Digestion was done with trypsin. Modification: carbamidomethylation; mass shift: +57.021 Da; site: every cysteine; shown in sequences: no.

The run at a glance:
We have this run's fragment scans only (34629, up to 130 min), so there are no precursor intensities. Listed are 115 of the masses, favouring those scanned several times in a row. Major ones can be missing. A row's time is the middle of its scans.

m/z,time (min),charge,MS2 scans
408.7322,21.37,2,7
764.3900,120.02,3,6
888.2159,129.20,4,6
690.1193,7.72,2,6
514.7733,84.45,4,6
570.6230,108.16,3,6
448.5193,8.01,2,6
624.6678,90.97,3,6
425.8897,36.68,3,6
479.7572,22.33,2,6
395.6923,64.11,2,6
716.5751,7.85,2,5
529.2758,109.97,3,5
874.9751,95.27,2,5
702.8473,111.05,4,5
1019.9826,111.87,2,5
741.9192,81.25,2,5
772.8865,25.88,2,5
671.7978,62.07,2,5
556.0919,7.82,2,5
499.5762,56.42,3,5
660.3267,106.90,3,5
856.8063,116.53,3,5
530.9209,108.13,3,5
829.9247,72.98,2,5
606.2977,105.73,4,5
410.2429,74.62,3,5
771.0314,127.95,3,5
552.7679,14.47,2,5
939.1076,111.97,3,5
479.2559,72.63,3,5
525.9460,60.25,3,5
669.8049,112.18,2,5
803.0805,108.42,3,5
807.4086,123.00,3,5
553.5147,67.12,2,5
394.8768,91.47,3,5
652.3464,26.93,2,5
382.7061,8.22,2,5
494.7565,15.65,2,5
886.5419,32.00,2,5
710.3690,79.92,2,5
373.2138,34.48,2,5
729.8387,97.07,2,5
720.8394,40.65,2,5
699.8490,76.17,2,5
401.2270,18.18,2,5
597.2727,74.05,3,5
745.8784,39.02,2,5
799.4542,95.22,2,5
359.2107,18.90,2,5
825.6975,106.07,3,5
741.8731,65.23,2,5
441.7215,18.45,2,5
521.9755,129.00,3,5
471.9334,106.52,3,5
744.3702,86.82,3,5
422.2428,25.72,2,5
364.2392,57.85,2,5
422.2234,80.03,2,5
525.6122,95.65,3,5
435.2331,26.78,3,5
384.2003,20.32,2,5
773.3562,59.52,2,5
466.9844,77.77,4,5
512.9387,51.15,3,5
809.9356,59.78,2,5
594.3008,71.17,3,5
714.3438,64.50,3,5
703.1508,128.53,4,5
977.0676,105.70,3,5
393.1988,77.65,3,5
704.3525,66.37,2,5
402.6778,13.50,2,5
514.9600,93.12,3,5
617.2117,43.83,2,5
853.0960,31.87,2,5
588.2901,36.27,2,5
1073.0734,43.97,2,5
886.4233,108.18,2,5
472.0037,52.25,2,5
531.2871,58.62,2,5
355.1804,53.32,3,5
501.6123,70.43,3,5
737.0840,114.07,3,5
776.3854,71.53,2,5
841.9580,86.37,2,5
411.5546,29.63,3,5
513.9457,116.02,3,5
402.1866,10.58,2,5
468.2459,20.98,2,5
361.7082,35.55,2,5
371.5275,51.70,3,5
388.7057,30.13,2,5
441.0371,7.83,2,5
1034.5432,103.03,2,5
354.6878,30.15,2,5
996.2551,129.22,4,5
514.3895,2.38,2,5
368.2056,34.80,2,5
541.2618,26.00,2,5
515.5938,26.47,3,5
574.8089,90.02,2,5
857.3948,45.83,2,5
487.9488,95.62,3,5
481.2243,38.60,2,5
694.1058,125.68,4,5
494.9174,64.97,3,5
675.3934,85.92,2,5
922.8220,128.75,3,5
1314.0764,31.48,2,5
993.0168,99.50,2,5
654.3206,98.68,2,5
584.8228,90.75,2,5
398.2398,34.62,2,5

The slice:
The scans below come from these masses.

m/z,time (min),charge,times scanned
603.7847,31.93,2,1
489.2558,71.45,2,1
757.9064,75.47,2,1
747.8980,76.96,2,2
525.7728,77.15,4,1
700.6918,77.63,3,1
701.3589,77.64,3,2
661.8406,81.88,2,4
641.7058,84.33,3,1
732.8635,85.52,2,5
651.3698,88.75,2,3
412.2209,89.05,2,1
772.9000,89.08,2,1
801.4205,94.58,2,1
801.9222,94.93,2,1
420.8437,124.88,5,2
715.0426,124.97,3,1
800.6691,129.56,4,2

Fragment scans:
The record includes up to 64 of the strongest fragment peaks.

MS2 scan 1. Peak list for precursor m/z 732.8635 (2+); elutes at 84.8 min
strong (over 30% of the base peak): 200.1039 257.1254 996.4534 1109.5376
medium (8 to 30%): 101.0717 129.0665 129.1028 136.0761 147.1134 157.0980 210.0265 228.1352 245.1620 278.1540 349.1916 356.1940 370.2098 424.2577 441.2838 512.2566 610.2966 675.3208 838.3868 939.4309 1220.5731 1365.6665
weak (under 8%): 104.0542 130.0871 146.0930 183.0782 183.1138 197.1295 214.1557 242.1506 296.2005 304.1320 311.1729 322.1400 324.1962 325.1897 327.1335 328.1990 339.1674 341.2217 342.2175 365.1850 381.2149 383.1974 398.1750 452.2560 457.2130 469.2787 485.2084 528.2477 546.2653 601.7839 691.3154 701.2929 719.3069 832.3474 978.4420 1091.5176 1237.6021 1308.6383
Labelled peaks: {"y1 +K": 147.11, "y2 +M": 278.15, "y3 +A": 349.19, "y4 +Y": 512.26, "y5 +Y": 675.32, "y6 +Y": 838.39, "y7 +T": 939.43, "y8 +G": 996.45, "y9 +L": 1109.54, "y10 +Q": 1237.60, "y11 +A": 1308.64, "y12 +G": 1365.67, "b2 +VG": 157.10, "b3 +A": 228.14, "b4 +Q": 356.19, "b5 +L": 469.28, "y1-NH3": 130.09, "y8-H2O": 978.44, "y9-H2O": 1091.52, "y9-H2O²⁺": 546.27, "y10-NH3": 1220.57, "y10-H2O²⁺": 610.30, "b4-NH3": 339.17, "b5-NH3": 452.26, "a2": 129.10, "a4": 328.20, "a5": 441.28, "internal GA": 129.07, "internal AQ": 200.10, "internal QL-CO": 214.16, "internal QL": 242.15, "internal GAQ": 257.13, "internal GTY-H2O": 304.13, "internal GTY": 322.14, "internal YY": 327.13, "internal GAQL": 370.21, "internal YYA": 398.18, "internal GTYY": 485.21, "immonium Q": 101.07, "immonium M": 104.05, "immonium Y": 136.08}
Peptide: VGAQLGTYYYAMK
Certainty: high
Runners-up: -

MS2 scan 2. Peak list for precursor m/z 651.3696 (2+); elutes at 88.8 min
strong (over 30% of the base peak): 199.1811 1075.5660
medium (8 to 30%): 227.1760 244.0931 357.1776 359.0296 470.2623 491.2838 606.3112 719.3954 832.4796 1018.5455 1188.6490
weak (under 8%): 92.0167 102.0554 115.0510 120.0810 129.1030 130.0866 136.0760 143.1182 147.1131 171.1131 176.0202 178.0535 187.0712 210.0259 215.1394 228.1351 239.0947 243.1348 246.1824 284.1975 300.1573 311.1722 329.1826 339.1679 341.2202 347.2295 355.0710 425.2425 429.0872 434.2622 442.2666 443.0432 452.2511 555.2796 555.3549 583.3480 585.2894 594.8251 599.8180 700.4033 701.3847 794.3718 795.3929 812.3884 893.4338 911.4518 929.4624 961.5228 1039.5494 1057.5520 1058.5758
Labelled peaks: {"y1 +K": 147.11, "y2 +V": 246.18, "y3 +T": 347.23, "y4 +S": 434.26, "y5 +G": 491.28, "y6 +D": 606.31, "y7 +L": 719.40, "y8 +I": 832.48, "y9 +E": 961.52, "y10 +G": 1018.55, "y11 +G": 1075.57, "y12 +L": 1188.65, "y12²⁺": 594.83, "b2 +IL": 227.18, "b3 +G": 284.20, "b4 +G": 341.22, "b5 +E": 470.26, "b6 +I": 583.35, "y1-H2O": 129.10, "y1-NH3": 130.09, "y7-H2O": 701.38, "y11-H2O": 1057.55, "b5-H2O": 452.25, "a2": 199.18, "a5": 442.27, "a6": 555.35, "internal GG": 115.05, "internal LG-CO": 143.12, "internal LG": 171.11, "internal GE": 187.07, "internal EI-CO": 215.14, "internal LGG": 228.14, "internal EI": 243.13, "internal GGE": 244.09, "internal GEI": 300.16, "internal LGGE": 357.18, "immonium E": 102.06}
Peptide: ILGGEILDGSTVK
Certainty: high
Runners-up: -

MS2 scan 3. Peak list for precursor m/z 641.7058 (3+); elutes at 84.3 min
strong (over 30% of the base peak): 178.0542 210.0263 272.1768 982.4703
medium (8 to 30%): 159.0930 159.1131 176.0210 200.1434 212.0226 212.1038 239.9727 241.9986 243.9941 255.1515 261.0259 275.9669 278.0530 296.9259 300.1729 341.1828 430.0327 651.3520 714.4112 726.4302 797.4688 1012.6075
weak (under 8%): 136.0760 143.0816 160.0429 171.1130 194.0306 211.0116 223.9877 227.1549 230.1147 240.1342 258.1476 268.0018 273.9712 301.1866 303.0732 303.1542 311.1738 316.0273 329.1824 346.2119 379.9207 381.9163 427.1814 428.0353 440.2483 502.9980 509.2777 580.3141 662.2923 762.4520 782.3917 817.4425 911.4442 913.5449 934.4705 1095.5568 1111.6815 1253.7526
Labelled peaks: {"y6": 714.41, "y8 +AK": 913.54, "y9 +V": 1012.61, "y10 +V": 1111.68, "y12 +AA": 1253.75, "y14²⁺ +PT": 726.43, "y16²⁺ +AA": 797.47, "b2 +AA": 143.08, "b3 +S": 230.11, "b4 +V": 329.18, "y5-H2O²⁺": 300.17, "b3-H2O": 212.10, "b4-H2O": 311.17, "b8-H2O": 651.35, "a4": 301.19}
Peptide: AASVAAPTAAVVAKPLLEDK isolated at M+1
Certainty: fairly high
Runners-up: -

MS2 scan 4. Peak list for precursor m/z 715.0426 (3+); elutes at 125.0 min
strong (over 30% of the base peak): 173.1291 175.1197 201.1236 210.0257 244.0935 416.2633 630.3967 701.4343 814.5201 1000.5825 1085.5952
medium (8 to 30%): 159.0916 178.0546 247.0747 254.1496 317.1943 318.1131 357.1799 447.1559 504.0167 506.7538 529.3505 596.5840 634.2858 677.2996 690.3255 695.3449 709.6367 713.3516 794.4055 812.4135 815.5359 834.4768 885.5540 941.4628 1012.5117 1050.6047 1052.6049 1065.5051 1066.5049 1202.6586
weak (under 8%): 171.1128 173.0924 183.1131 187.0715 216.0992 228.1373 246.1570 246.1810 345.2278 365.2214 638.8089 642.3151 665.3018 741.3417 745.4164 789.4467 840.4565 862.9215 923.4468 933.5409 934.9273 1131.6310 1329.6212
Labelled peaks: {"y1 +R": 175.12, "y2 +A": 246.16, "y3 +A": 317.19, "y4 +V": 416.26, "y5 +L": 529.35, "y6 +T": 630.40, "y7 +A": 701.43, "y8 +L": 814.52, "y9 +A": 885.55, "y10 +D": 1000.58, "y11 +M": 1131.63, "y12 +A": 1202.66, "b2 +VT": 201.12, "b7": 642.32, "b8 +A": 713.35, "b9 +V": 812.41, "b10 +E": 941.46, "b11 +A": 1012.51, "b14 +MDA": 1329.62, "b2-H2O": 183.11, "b3-H2O": 254.15, "b8-H2O": 695.34, "b9-H2O": 794.41, "b10-H2O": 923.45, "a2": 173.13, "internal AV": 171.11, "internal TA": 173.09, "internal DA": 187.07, "internal ASG": 216.10, "internal MD": 247.07, "internal AMD": 318.11, "internal EAMD": 447.16}
Peptide: VTASGPEAVEAMDALATLVAAR
Certainty: high
Runners-up: -

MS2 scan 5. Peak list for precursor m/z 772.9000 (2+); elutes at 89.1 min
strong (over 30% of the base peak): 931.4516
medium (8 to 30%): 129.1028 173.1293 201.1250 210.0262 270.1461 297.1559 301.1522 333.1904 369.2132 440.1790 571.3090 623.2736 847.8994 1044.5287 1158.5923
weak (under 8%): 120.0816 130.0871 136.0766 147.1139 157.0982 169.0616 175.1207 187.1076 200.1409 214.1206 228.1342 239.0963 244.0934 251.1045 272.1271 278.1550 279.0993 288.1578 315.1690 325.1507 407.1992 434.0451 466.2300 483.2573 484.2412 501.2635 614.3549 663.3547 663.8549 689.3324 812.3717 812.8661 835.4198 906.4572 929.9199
Labelled peaks: {"y1 +R": 175.12, "y3 +GT": 333.19, "y9": 931.45, "y9²⁺": 466.23, "y10 +I": 1044.53, "y11 +N": 1158.59, "b2 +SL": 201.13, "b3 +S": 288.16, "b5 +VN": 501.26, "b6 +I": 614.35, "b3-H2O": 270.15, "b4-H2O": 369.21, "b5-H2O": 483.26, "b5-NH3": 484.24, "a2": 173.13, "internal SV": 187.11, "internal NI-CO": 200.14, "internal VN": 214.12, "internal NI": 228.13, "internal SVN": 301.15}
Peptide: SLSVNIPSGIEDGTR
Certainty: high
Runners-up: -

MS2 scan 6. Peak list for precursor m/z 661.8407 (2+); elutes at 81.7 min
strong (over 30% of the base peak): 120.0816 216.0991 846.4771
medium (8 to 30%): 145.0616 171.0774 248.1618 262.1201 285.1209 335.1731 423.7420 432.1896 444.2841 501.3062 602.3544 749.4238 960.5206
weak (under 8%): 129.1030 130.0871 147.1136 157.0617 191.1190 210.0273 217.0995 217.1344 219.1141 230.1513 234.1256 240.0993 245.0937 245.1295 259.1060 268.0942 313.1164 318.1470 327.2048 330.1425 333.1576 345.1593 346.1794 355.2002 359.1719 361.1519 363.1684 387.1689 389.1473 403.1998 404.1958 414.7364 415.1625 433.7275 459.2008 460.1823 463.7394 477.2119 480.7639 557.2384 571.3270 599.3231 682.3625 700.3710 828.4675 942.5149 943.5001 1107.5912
Labelled peaks: {"y1 +K": 147.11, "y2 +T": 248.16, "y4 +PV": 444.28, "y5 +G": 501.31, "y6 +T": 602.35, "y7 +F": 749.42, "y8 +P": 846.48, "y8²⁺": 423.74, "y9 +N": 960.52, "y9²⁺": 480.76, "y10 +F": 1107.59, "b2 +SG": 145.06, "b3 +A": 216.10, "b4 +F": 363.17, "b5 +N": 477.21, "y1-H2O": 129.10, "y1-NH3": 130.09, "y2-H2O": 230.15, "y8-H2O": 828.47, "y8-H2O²⁺": 414.74, "y9-H2O": 942.51, "y9-NH3": 943.50, "b4-H2O": 345.16, "b5-H2O": 459.20, "b5-NH3": 460.18, "b6-NH3": 557.24, "a4": 335.17, "internal AF-CO": 191.12, "internal PF-CO": 217.13, "internal AF": 219.11, "internal FN-CO": 234.13, "internal PF": 245.13, "internal FN": 262.12, "internal AFN": 333.16, "internal PFT": 346.18, "internal TGPV": 355.20, "internal FNP": 359.17, "internal PFTG": 403.20, "internal PFTGPV": 599.32, "immonium F": 120.08}
Peptide: SGAFNPFTGPVTK
Certainty: high
Runners-up: -

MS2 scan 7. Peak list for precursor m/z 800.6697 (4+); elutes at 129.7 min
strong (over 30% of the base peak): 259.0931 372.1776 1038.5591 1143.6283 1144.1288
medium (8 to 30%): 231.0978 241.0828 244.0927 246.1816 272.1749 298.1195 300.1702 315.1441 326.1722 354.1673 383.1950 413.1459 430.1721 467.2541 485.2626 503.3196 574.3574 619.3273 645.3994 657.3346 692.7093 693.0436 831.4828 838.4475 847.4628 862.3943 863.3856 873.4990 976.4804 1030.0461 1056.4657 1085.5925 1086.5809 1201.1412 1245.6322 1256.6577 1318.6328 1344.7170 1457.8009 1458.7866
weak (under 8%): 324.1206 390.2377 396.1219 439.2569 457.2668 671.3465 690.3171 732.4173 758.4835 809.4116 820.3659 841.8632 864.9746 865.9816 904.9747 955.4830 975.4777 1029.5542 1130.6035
Labelled peaks: {"y3 +KDK": 390.24, "y4 +L": 503.32, "y5 +A": 574.36, "y6 +A": 645.40, "y7 +I": 758.48, "y8 +D": 873.50, "y10 +EQ": 1130.60, "y11 +D": 1245.63, "y12 +V": 1344.72, "y13 +L": 1457.80, "y15²⁺ +HV": 847.46, "y16²⁺ +D": 904.97, "y19²⁺ +PAV": 1038.56, "y19³⁺": 692.71, "y21²⁺ +PI": 1143.63, "y22²⁺ +D": 1201.14, "b2 +EE": 259.09, "b3 +L": 372.18, "b4 +I": 485.26, "b5 +W": 671.35, "y15-H2O²⁺": 838.45, "y19-H2O²⁺": 1029.55, "y19-NH3²⁺": 1030.05, "y20-NH3²⁺": 1086.58, "y23-NH3²⁺": 1256.66, "b2-H2O": 241.08, "b3-H2O": 354.17, "b4-H2O": 467.25, "a2": 231.10, "a4": 457.27, "internal QD": 244.09, "internal IW-CO": 272.17, "internal IW": 300.17, "internal WQ": 315.14, "internal DPI": 326.17, "internal PAVD": 383.20, "internal WQD": 430.17, "internal PAVDHV": 619.33, "y19³⁺ iso1": 693.04, "y21²⁺ iso1": 1144.13}
Peptide: EELIWQDPIPAVDHVLVDEQDIAALKDK
Certainty: high
Runners-up: -

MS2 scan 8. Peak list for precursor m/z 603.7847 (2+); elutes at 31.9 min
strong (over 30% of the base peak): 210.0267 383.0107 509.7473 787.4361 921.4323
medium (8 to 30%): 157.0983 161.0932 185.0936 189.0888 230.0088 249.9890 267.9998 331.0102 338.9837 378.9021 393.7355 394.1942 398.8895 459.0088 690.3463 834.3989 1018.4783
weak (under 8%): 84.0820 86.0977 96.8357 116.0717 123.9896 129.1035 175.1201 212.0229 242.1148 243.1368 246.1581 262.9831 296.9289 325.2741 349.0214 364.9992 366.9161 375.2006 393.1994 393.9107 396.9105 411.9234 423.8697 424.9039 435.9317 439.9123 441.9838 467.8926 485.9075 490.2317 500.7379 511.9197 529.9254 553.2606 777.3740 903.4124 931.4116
Labelled peaks: {"y1 +R": 175.12, "y2 +A": 246.16, "y3 +E": 375.20, "y4 +D": 490.23, "y6 +TV": 690.35, "y7 +S": 777.37, "y8 +G": 834.40, "y9 +S": 921.43, "y10 +P": 1018.48, "y10²⁺": 509.75, "y11²⁺ +S": 553.26, "b2 +TS": 189.09, "y9-H2O": 903.41, "y10-H2O²⁺": 500.74, "a2": 161.09, "internal PSG": 242.11}
Peptide: TSPSGSTVDEAR
Certainty: fairly high
Runners-up: -

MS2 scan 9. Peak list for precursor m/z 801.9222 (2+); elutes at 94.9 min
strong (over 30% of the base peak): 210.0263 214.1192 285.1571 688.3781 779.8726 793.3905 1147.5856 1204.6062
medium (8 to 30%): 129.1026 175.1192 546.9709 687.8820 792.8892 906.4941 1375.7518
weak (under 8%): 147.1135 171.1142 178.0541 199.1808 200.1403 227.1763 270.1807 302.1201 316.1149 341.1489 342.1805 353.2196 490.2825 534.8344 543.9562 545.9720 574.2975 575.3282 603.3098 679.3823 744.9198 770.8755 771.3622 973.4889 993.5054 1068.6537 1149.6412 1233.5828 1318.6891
Labelled peaks: {"y1 +R": 175.12, "y4 +MLA": 490.28, "y7 +STD": 793.39, "y9 +SI": 993.51, "y11 +PG": 1147.59, "y11²⁺": 574.30, "y12 +G": 1204.61, "b2 +VN": 214.12, "b3 +A": 285.16}
Peptide: VNAIGPGSISTDMLAR isolated at M+1
Certainty: high
Runners-up: -

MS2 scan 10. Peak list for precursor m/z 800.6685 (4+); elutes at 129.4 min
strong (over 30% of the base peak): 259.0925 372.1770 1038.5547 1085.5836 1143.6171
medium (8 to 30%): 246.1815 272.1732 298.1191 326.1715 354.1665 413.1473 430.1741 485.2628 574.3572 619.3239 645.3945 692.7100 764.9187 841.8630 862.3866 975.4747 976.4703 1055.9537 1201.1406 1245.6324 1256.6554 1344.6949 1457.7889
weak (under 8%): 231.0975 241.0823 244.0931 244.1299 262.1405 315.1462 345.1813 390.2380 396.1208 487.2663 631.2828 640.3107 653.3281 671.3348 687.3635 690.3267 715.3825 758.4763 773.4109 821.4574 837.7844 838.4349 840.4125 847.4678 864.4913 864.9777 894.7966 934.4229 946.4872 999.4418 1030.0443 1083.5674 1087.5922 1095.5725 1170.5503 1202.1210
Same precursor as scan 7 and at about the same time. Recurring here: scan 7's y11, y12, y13, y15²⁺, y19²⁺, y19³⁺, y21²⁺ and y22²⁺.
Labelled peaks: {"y2 +DK": 262.14, "y3 +K": 390.24, "y5 +AL": 574.36, "y6 +A": 645.39, "y7 +I": 758.48, "y11": 1245.63, "y12 +V": 1344.69, "y13 +L": 1457.79, "y15²⁺ +HV": 847.47, "y19²⁺": 1038.55, "y19³⁺": 692.71, "y21²⁺ +PI": 1143.62, "y22²⁺ +D": 1201.14, "b2 +EE": 259.09, "b3 +L": 372.18, "b4 +I": 485.26, "b5 +W": 671.33, "y2-H2O": 244.13, "y19-NH3²⁺": 1030.04, "y23-NH3²⁺": 1256.66, "b2-H2O": 241.08, "b3-H2O": 354.17, "b5-H2O": 653.33, "a2": 231.10, "internal QD": 244.09, "internal WQ": 315.15, "internal DPI": 326.17, "internal WQD": 430.17, "internal PAVDHV": 619.32}
Peptide: EELIWQDPIPAVDHVLVDEQDIAALKDK
Certainty: high
Runners-up: -

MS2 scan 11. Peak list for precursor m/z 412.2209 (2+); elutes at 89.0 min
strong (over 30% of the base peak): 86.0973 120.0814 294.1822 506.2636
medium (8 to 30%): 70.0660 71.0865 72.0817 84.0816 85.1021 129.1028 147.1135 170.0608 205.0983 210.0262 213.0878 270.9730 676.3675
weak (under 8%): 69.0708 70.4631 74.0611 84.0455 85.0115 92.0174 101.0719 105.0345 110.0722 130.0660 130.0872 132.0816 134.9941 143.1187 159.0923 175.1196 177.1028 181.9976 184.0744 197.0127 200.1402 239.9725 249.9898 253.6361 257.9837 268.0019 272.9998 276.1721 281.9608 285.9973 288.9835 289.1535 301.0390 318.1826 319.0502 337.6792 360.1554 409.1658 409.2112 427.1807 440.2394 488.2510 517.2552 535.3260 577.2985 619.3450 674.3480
Labelled peaks: {"y1 +K": 147.11, "y2 +F": 294.18, "y3 +D": 409.21, "y4 +P": 506.26, "y4²⁺": 253.64, "y5 +I": 619.35, "y6 +G": 676.37, "b2 +FG": 205.10, "b3 +I": 318.18, "y1-H2O": 129.10, "y1-NH3": 130.09, "y2-H2O": 276.17, "y4-H2O": 488.25, "a2": 177.10, "internal PD": 213.09, "internal PDF": 360.16, "immonium P": 70.07, "immonium K-NH3": 84.08, "immonium L/I": 86.10, "immonium F": 120.08}
Peptide: FGIPDFK
Certainty: high
Runners-up: -

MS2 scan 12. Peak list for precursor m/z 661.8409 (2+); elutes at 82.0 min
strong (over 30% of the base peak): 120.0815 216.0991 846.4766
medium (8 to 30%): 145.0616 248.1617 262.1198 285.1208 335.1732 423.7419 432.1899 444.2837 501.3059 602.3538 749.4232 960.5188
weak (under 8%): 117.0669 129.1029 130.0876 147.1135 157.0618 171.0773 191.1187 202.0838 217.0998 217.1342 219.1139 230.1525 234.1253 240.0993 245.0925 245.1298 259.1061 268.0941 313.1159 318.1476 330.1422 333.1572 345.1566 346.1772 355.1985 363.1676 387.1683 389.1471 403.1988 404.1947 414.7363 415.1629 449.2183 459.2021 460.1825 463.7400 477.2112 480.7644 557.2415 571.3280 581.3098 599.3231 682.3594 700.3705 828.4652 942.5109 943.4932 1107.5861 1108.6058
The same precursor as scan 6 and at about the same time. Shared peaks include scan 6's y5, y6, y7, y8, y8²⁺, y9, y9²⁺ and y10.
Labelled peaks: {"y1 +K": 147.11, "y2 +T": 248.16, "y4 +PV": 444.28, "y5 +G": 501.31, "y6 +T": 602.35, "y7 +F": 749.42, "y8 +P": 846.48, "y8²⁺": 423.74, "y9 +N": 960.52, "y9²⁺": 480.76, "y10 +F": 1107.59, "b2 +SG": 145.06, "b3 +A": 216.10, "b4 +F": 363.17, "b5 +N": 477.21, "y1-H2O": 129.10, "y1-NH3": 130.09, "y2-H2O": 230.15, "y8-H2O": 828.47, "y8-H2O²⁺": 414.74, "y9-H2O": 942.51, "y9-NH3": 943.49, "b4-H2O": 345.16, "b5-H2O": 459.20, "b5-NH3": 460.18, "b6-NH3": 557.24, "a2": 117.07, "a4": 335.17, "a5": 449.22, "internal AF-CO": 191.12, "internal PF-CO": 217.13, "internal AF": 219.11, "internal FN-CO": 234.13, "internal PF": 245.13, "internal FN": 262.12, "internal AFN": 333.16, "internal PFT": 346.18, "internal TGPV": 355.20, "internal PFTG": 403.20, "internal PFTGPV": 599.32, "immonium F": 120.08, "b3 iso1": 217.10}
Peptide: SGAFNPFTGPVTK
Certainty: high
Runners-up: -

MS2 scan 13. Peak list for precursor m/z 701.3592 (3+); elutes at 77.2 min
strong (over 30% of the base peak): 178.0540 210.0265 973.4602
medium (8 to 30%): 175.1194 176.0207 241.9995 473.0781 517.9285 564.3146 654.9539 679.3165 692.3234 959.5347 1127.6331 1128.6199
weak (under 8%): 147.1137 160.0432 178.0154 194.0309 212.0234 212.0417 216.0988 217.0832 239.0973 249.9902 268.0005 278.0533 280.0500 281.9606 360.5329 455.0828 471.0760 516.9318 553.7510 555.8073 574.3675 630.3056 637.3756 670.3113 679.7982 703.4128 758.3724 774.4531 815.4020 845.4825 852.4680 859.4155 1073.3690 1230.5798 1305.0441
Labelled peaks: {"y1 +K": 147.11, "y5": 574.37, "y6 +E": 703.41, "y7 +A": 774.45, "y8 +A": 845.48, "y9 +N": 959.53, "y11 +PA": 1127.63, "y11²⁺": 564.31, "b5": 630.31, "b7 +GA": 758.37, "b8 +T": 859.42, "b9 +N": 973.46, "y11-NH3²⁺": 555.81, "b6-NH3": 670.31}
Peptide: NREVMGATNPANAAEGTIRK isolated at M+2
Certainty: high
Runners-up: -

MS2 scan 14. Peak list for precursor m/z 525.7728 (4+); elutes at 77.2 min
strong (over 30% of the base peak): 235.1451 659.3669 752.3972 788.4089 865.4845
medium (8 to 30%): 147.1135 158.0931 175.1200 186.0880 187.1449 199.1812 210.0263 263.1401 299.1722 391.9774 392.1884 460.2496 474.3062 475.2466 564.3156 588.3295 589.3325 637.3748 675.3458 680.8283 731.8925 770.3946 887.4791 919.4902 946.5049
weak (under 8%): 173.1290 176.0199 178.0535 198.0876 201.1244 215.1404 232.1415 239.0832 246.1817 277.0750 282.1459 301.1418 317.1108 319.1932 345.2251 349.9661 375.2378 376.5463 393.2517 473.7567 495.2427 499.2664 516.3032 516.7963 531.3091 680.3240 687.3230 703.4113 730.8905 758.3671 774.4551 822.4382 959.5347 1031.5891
Labelled peaks: {"y1 +K": 147.11, "y6": 703.41, "y6³⁺": 235.15, "y7 +A": 774.46, "y9 +NA": 959.53, "y11²⁺ +PA": 564.32, "y11³⁺": 376.55, "b4": 499.27, "b6 +MG": 687.32, "b7 +A": 758.37}
Peptide: NREVMGATNPANAAEGTIRK
Certainty: fairly high
Runners-up: -
Apparently also in the isolation window: NAIYDVVTR, 2+, precursor 525.78. Ions: y1 175.12, b2 186.09, b3 299.17, y3 375.24, y4 474.31, y5 589.33, y6 752.40, y7 865.48

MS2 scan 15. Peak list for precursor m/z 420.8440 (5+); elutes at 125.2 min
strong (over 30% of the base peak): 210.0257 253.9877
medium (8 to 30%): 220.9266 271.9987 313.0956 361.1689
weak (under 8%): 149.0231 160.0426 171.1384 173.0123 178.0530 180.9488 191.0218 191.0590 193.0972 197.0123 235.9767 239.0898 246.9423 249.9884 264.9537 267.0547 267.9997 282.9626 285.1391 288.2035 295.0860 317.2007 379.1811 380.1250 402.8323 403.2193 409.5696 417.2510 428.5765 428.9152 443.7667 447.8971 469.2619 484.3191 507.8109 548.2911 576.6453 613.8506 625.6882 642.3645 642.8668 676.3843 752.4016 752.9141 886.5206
Labelled peaks: {"y2 +IR": 288.20, "y3 +E": 417.25, "y4 +M": 548.29, "y5 +K": 676.38, "y7 +PL": 886.52, "y7²⁺": 443.77, "y8²⁺ +K": 507.81, "y10²⁺ +PD": 613.85, "y10³⁺": 409.57, "y11²⁺ +G": 642.36, "y11³⁺": 428.58, "y13²⁺ +GY": 752.40, "b4": 484.32, "y11²⁺ iso1": 642.87}
Peptide: ILKELGYGPDKPLKMEIR
Certainty: fairly high
Runners-up: -

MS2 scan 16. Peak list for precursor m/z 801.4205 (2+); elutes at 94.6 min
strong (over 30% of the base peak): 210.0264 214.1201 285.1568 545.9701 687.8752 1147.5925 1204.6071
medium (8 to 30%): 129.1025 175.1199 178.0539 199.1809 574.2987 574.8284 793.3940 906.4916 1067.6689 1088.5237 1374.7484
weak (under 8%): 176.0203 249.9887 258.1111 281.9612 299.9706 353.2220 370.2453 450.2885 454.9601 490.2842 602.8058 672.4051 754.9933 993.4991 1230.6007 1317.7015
Labelled peaks: {"y1 +R": 175.12, "y4 +MLA": 490.28, "y7 +STD": 793.39, "y8 +I": 906.49, "y9 +S": 993.50, "y11 +PG": 1147.59, "y11²⁺": 574.30, "y12 +G": 1204.61, "y12²⁺": 602.81, "y13 +I": 1317.70, "b2 +VN": 214.12, "b3 +A": 285.16}
Peptide: VNAIGPGSISTDMLAR
Certainty: high
Runners-up: -

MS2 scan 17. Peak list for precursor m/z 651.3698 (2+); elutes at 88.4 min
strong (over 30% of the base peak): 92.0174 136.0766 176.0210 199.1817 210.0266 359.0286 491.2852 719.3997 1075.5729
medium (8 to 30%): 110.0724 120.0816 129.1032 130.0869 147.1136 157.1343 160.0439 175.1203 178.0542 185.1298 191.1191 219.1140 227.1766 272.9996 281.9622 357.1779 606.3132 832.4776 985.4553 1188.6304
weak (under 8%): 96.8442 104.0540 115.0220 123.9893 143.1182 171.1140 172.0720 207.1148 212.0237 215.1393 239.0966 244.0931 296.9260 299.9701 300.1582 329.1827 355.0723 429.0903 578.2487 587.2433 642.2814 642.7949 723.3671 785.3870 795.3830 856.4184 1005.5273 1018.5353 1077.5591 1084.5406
The same precursor as scan 2 and at about the same time. Recurring here: that scan's y1, y5, y6, y7, y8, y10, y11 and y12.
Labelled peaks: {"y1 +K": 147.11, "y5": 491.29, "y6 +D": 606.31, "y7 +L": 719.40, "y8 +I": 832.48, "y10 +GE": 1018.54, "y11 +G": 1075.57, "y12 +L": 1188.63, "b2 +IL": 227.18, "y1-H2O": 129.10, "y1-NH3": 130.09, "a2": 199.18, "internal GGE": 244.09, "internal GEI": 300.16, "internal LGGE": 357.18}
Peptide: ILGGEILDGSTVK
Certainty: high
Runners-up: -

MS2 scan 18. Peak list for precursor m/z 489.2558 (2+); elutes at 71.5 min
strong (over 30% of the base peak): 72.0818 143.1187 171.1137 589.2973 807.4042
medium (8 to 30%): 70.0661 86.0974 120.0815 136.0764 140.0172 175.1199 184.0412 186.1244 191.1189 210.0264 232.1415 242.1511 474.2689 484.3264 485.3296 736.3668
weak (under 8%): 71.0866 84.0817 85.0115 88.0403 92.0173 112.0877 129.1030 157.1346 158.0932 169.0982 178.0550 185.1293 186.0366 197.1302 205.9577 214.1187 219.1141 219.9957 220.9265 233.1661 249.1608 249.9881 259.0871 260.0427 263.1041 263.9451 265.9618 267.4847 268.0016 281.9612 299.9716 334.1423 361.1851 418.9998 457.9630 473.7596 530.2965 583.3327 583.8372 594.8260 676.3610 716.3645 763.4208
Labelled peaks: {"y1 +R": 175.12, "y2 +G": 232.14, "y3 +E": 361.19, "y4 +I": 474.27, "y5 +D": 589.30, "y6 +F": 736.37, "y7 +A": 807.40, "b2 +AV": 171.11, "b3 +A": 242.15, "y1-NH3": 158.09, "a2": 143.12, "internal AF-CO": 191.12, "internal AF": 219.11, "internal FD": 263.10, "internal AFD": 334.14, "immonium V": 72.08, "immonium L/I": 86.10, "immonium D": 88.04, "immonium R-NH3": 112.09, "immonium F": 120.08}
Peptide: AVAFDIEGR
Certainty: high
Runners-up: -

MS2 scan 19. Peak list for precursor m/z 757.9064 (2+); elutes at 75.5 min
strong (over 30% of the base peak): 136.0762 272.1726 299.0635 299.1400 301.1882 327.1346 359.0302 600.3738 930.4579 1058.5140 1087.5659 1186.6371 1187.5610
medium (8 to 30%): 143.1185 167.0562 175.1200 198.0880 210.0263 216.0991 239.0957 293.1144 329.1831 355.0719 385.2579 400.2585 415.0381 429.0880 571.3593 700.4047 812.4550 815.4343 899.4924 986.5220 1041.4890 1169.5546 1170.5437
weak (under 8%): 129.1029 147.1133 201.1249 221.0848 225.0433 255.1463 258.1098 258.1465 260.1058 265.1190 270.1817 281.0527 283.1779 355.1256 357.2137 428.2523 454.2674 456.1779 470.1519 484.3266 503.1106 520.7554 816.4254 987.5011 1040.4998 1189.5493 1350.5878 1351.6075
Labelled peaks: {"y1 +K": 147.11, "y6": 600.37, "y8 +PD": 812.46, "y9 +S": 899.49, "y10 +S": 986.52, "y11 +T": 1087.57, "y12 +V": 1186.64, "b3 +ASG": 216.10, "b4 +I": 329.18, "b5 +V": 428.25, "y1-H2O": 129.10, "b3-H2O": 198.09, "a4": 301.19, "a5": 400.26, "internal SGI": 258.15, "internal GIV": 270.18, "internal SGIV": 357.21, "internal PGSLV": 454.27}
Peptide: ASGIVTSSPDPGSLVK
Certainty: high
Runners-up: -
Apparently also in the isolation window: YYEQDDESVLPR, 2+, precursor 757.34. Ions: y1 175.12, y2 272.17, b2 327.13, y3 385.26, b3 456.18, y4 484.33, y5 571.36, y6 700.40, y7 815.43, y8 930.46, y9 1058.51, y10 1187.56

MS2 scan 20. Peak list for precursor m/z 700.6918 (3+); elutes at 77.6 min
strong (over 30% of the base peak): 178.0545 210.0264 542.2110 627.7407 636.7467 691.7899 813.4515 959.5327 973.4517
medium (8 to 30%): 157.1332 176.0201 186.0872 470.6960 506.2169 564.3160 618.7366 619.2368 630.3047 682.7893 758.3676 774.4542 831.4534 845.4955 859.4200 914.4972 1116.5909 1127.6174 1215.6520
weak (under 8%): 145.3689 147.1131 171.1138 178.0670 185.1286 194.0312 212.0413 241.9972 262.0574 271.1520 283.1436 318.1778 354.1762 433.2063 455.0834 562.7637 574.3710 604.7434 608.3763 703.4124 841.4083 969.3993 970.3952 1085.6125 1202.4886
The same neutral mass as scan 14, in a different charge state and at about the same time. Recurring here: scan 14's b7, y1, y6, y7, y9 and y11²⁺.
Labelled peaks: {"y1 +K": 147.11, "y5": 574.37, "y6 +E": 703.41, "y7 +A": 774.45, "y8 +A": 845.50, "y9 +N": 959.53, "y11 +PA": 1127.62, "y11²⁺": 564.32, "b2 +NR": 271.15, "b5 +EVM": 630.30, "b7 +GA": 758.37, "b8 +T": 859.42, "b9 +N": 973.45, "b8-H2O": 841.41, "b11-NH3²⁺": 562.76, "internal NPA": 283.14, "internal PANA": 354.18}
Peptide: NREVMGATNPANAAEGTIRK
Certainty: high
Runners-up: -

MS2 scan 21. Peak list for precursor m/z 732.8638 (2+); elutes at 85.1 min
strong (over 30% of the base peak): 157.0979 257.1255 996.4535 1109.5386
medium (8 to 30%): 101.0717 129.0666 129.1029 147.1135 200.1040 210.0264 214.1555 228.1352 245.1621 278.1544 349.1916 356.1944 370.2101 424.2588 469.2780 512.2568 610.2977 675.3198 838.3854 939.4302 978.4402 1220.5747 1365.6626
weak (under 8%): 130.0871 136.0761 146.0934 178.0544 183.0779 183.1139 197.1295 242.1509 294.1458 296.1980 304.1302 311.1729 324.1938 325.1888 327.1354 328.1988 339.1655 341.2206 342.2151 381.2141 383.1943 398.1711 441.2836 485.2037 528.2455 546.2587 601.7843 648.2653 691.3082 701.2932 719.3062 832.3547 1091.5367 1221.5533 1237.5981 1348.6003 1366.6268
Same precursor as scan 1 and at about the same time. The peaks in common include that scan's y4, y5, y6, y7, y8, y9, y10 and y12.
Labelled peaks: {"y1 +K": 147.11, "y2 +M": 278.15, "y3 +A": 349.19, "y4 +Y": 512.26, "y5 +Y": 675.32, "y6 +Y": 838.39, "y7 +T": 939.43, "y8 +G": 996.45, "y9 +L": 1109.54, "y10 +Q": 1237.60, "y12 +GA": 1365.66, "b2 +VG": 157.10, "b3 +A": 228.14, "b4 +Q": 356.19, "b5 +L": 469.28, "y1-NH3": 130.09, "y8-H2O": 978.44, "y9-H2O": 1091.54, "y10-NH3": 1220.57, "y10-H2O²⁺": 610.30, "b4-NH3": 339.17, "a2": 129.10, "a4": 328.20, "a5": 441.28, "internal GA": 129.07, "internal AQ": 200.10, "internal QL-CO": 214.16, "internal QL": 242.15, "internal GAQ": 257.13, "internal YY": 327.14, "internal GAQL": 370.21, "internal YYA": 398.17, "internal GTYY": 485.20, "immonium Q": 101.07, "immonium Y": 136.08}
Peptide: VGAQLGTYYYAMK
Certainty: high
Runners-up: -

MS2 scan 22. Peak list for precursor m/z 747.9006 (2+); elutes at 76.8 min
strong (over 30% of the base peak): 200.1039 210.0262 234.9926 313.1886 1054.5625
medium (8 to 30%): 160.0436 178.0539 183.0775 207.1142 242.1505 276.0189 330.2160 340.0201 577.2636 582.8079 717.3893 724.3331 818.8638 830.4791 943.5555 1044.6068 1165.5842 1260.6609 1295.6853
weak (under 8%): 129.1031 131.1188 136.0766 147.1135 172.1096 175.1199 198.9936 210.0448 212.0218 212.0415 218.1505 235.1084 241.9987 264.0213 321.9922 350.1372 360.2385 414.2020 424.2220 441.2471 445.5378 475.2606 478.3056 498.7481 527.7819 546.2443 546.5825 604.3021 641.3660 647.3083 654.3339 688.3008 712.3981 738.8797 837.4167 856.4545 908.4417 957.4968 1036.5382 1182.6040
Labelled peaks: {"y1 +K": 147.11, "y2 +A": 218.15, "y4 +FI": 478.31, "y5 +Y": 641.37, "y6 +A": 712.40, "y8 +GS": 856.45, "y9 +T": 957.50, "y10 +P": 1054.56, "y10²⁺": 527.78, "y11 +Q": 1182.60, "y12 +L": 1295.69, "b2 +AQ": 200.10, "b3 +L": 313.19, "b4 +Q": 441.25, "y1-H2O": 129.10, "y10-H2O": 1036.54, "y11-NH3": 1165.58, "y11-H2O²⁺": 582.81, "b2-NH3": 183.08, "b4-NH3": 424.22, "b9-NH3": 837.42, "a2": 172.11, "internal AY-CO": 207.11, "internal AY": 235.11, "internal QL": 242.15, "internal PTGSA": 414.20, "internal PTGSAY": 577.26, "immonium Y": 136.08}
Peptide: AQLQPTGSAYFIAK
Certainty: high
Runners-up: -

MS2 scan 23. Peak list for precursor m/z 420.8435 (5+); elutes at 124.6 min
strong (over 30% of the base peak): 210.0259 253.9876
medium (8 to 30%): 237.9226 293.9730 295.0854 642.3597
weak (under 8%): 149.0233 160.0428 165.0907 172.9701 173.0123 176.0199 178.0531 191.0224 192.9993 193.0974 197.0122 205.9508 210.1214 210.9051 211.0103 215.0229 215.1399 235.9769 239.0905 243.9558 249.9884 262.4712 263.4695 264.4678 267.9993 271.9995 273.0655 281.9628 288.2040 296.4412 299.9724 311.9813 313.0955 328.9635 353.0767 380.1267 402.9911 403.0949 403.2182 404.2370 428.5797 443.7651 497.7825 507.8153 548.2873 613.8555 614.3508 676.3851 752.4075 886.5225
Same precursor as scan 15. Shared peaks include that scan's y5, y7, y7²⁺, y8²⁺, y10²⁺, y11²⁺, y11³⁺ and y13²⁺.
Labelled peaks: {"y2 +IR": 288.20, "y4 +ME": 548.29, "y5 +K": 676.39, "y7 +PL": 886.52, "y7²⁺": 443.77, "y8²⁺ +K": 507.82, "y10²⁺ +PD": 613.86, "y11²⁺ +G": 642.36, "y11³⁺": 428.58, "y13²⁺ +GY": 752.41}
Peptide: ILKELGYGPDKPLKMEIR
Certainty: fairly high
Runners-up: -

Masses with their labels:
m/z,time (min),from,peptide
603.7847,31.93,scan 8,TSPSGSTVDEAR
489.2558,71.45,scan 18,AVAFDIEGR
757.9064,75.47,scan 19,ASGIVTSSPDPGSLVK
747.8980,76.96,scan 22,AQLQPTGSAYFIAK
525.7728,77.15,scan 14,NREVMGATNPANAAEGTIRK
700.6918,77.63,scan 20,NREVMGATNPANAAEGTIRK
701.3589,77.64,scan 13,NREVMGATNPANAAEGTIRK isolated at M+2
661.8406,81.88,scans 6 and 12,SGAFNPFTGPVTK
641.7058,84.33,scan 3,AASVAAPTAAVVAKPLLEDK isolated at M+1
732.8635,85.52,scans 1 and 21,VGAQLGTYYYAMK
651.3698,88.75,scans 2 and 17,ILGGEILDGSTVK
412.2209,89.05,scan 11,FGIPDFK
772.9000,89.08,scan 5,SLSVNIPSGIEDGTR
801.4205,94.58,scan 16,VNAIGPGSISTDMLAR
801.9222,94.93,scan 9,VNAIGPGSISTDMLAR isolated at M+1
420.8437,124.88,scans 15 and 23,ILKELGYGPDKPLKMEIR
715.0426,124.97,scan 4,VTASGPEAVEAMDALATLVAAR
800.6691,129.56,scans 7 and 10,EELIWQDPIPAVDHVLVDEQDIAALKDK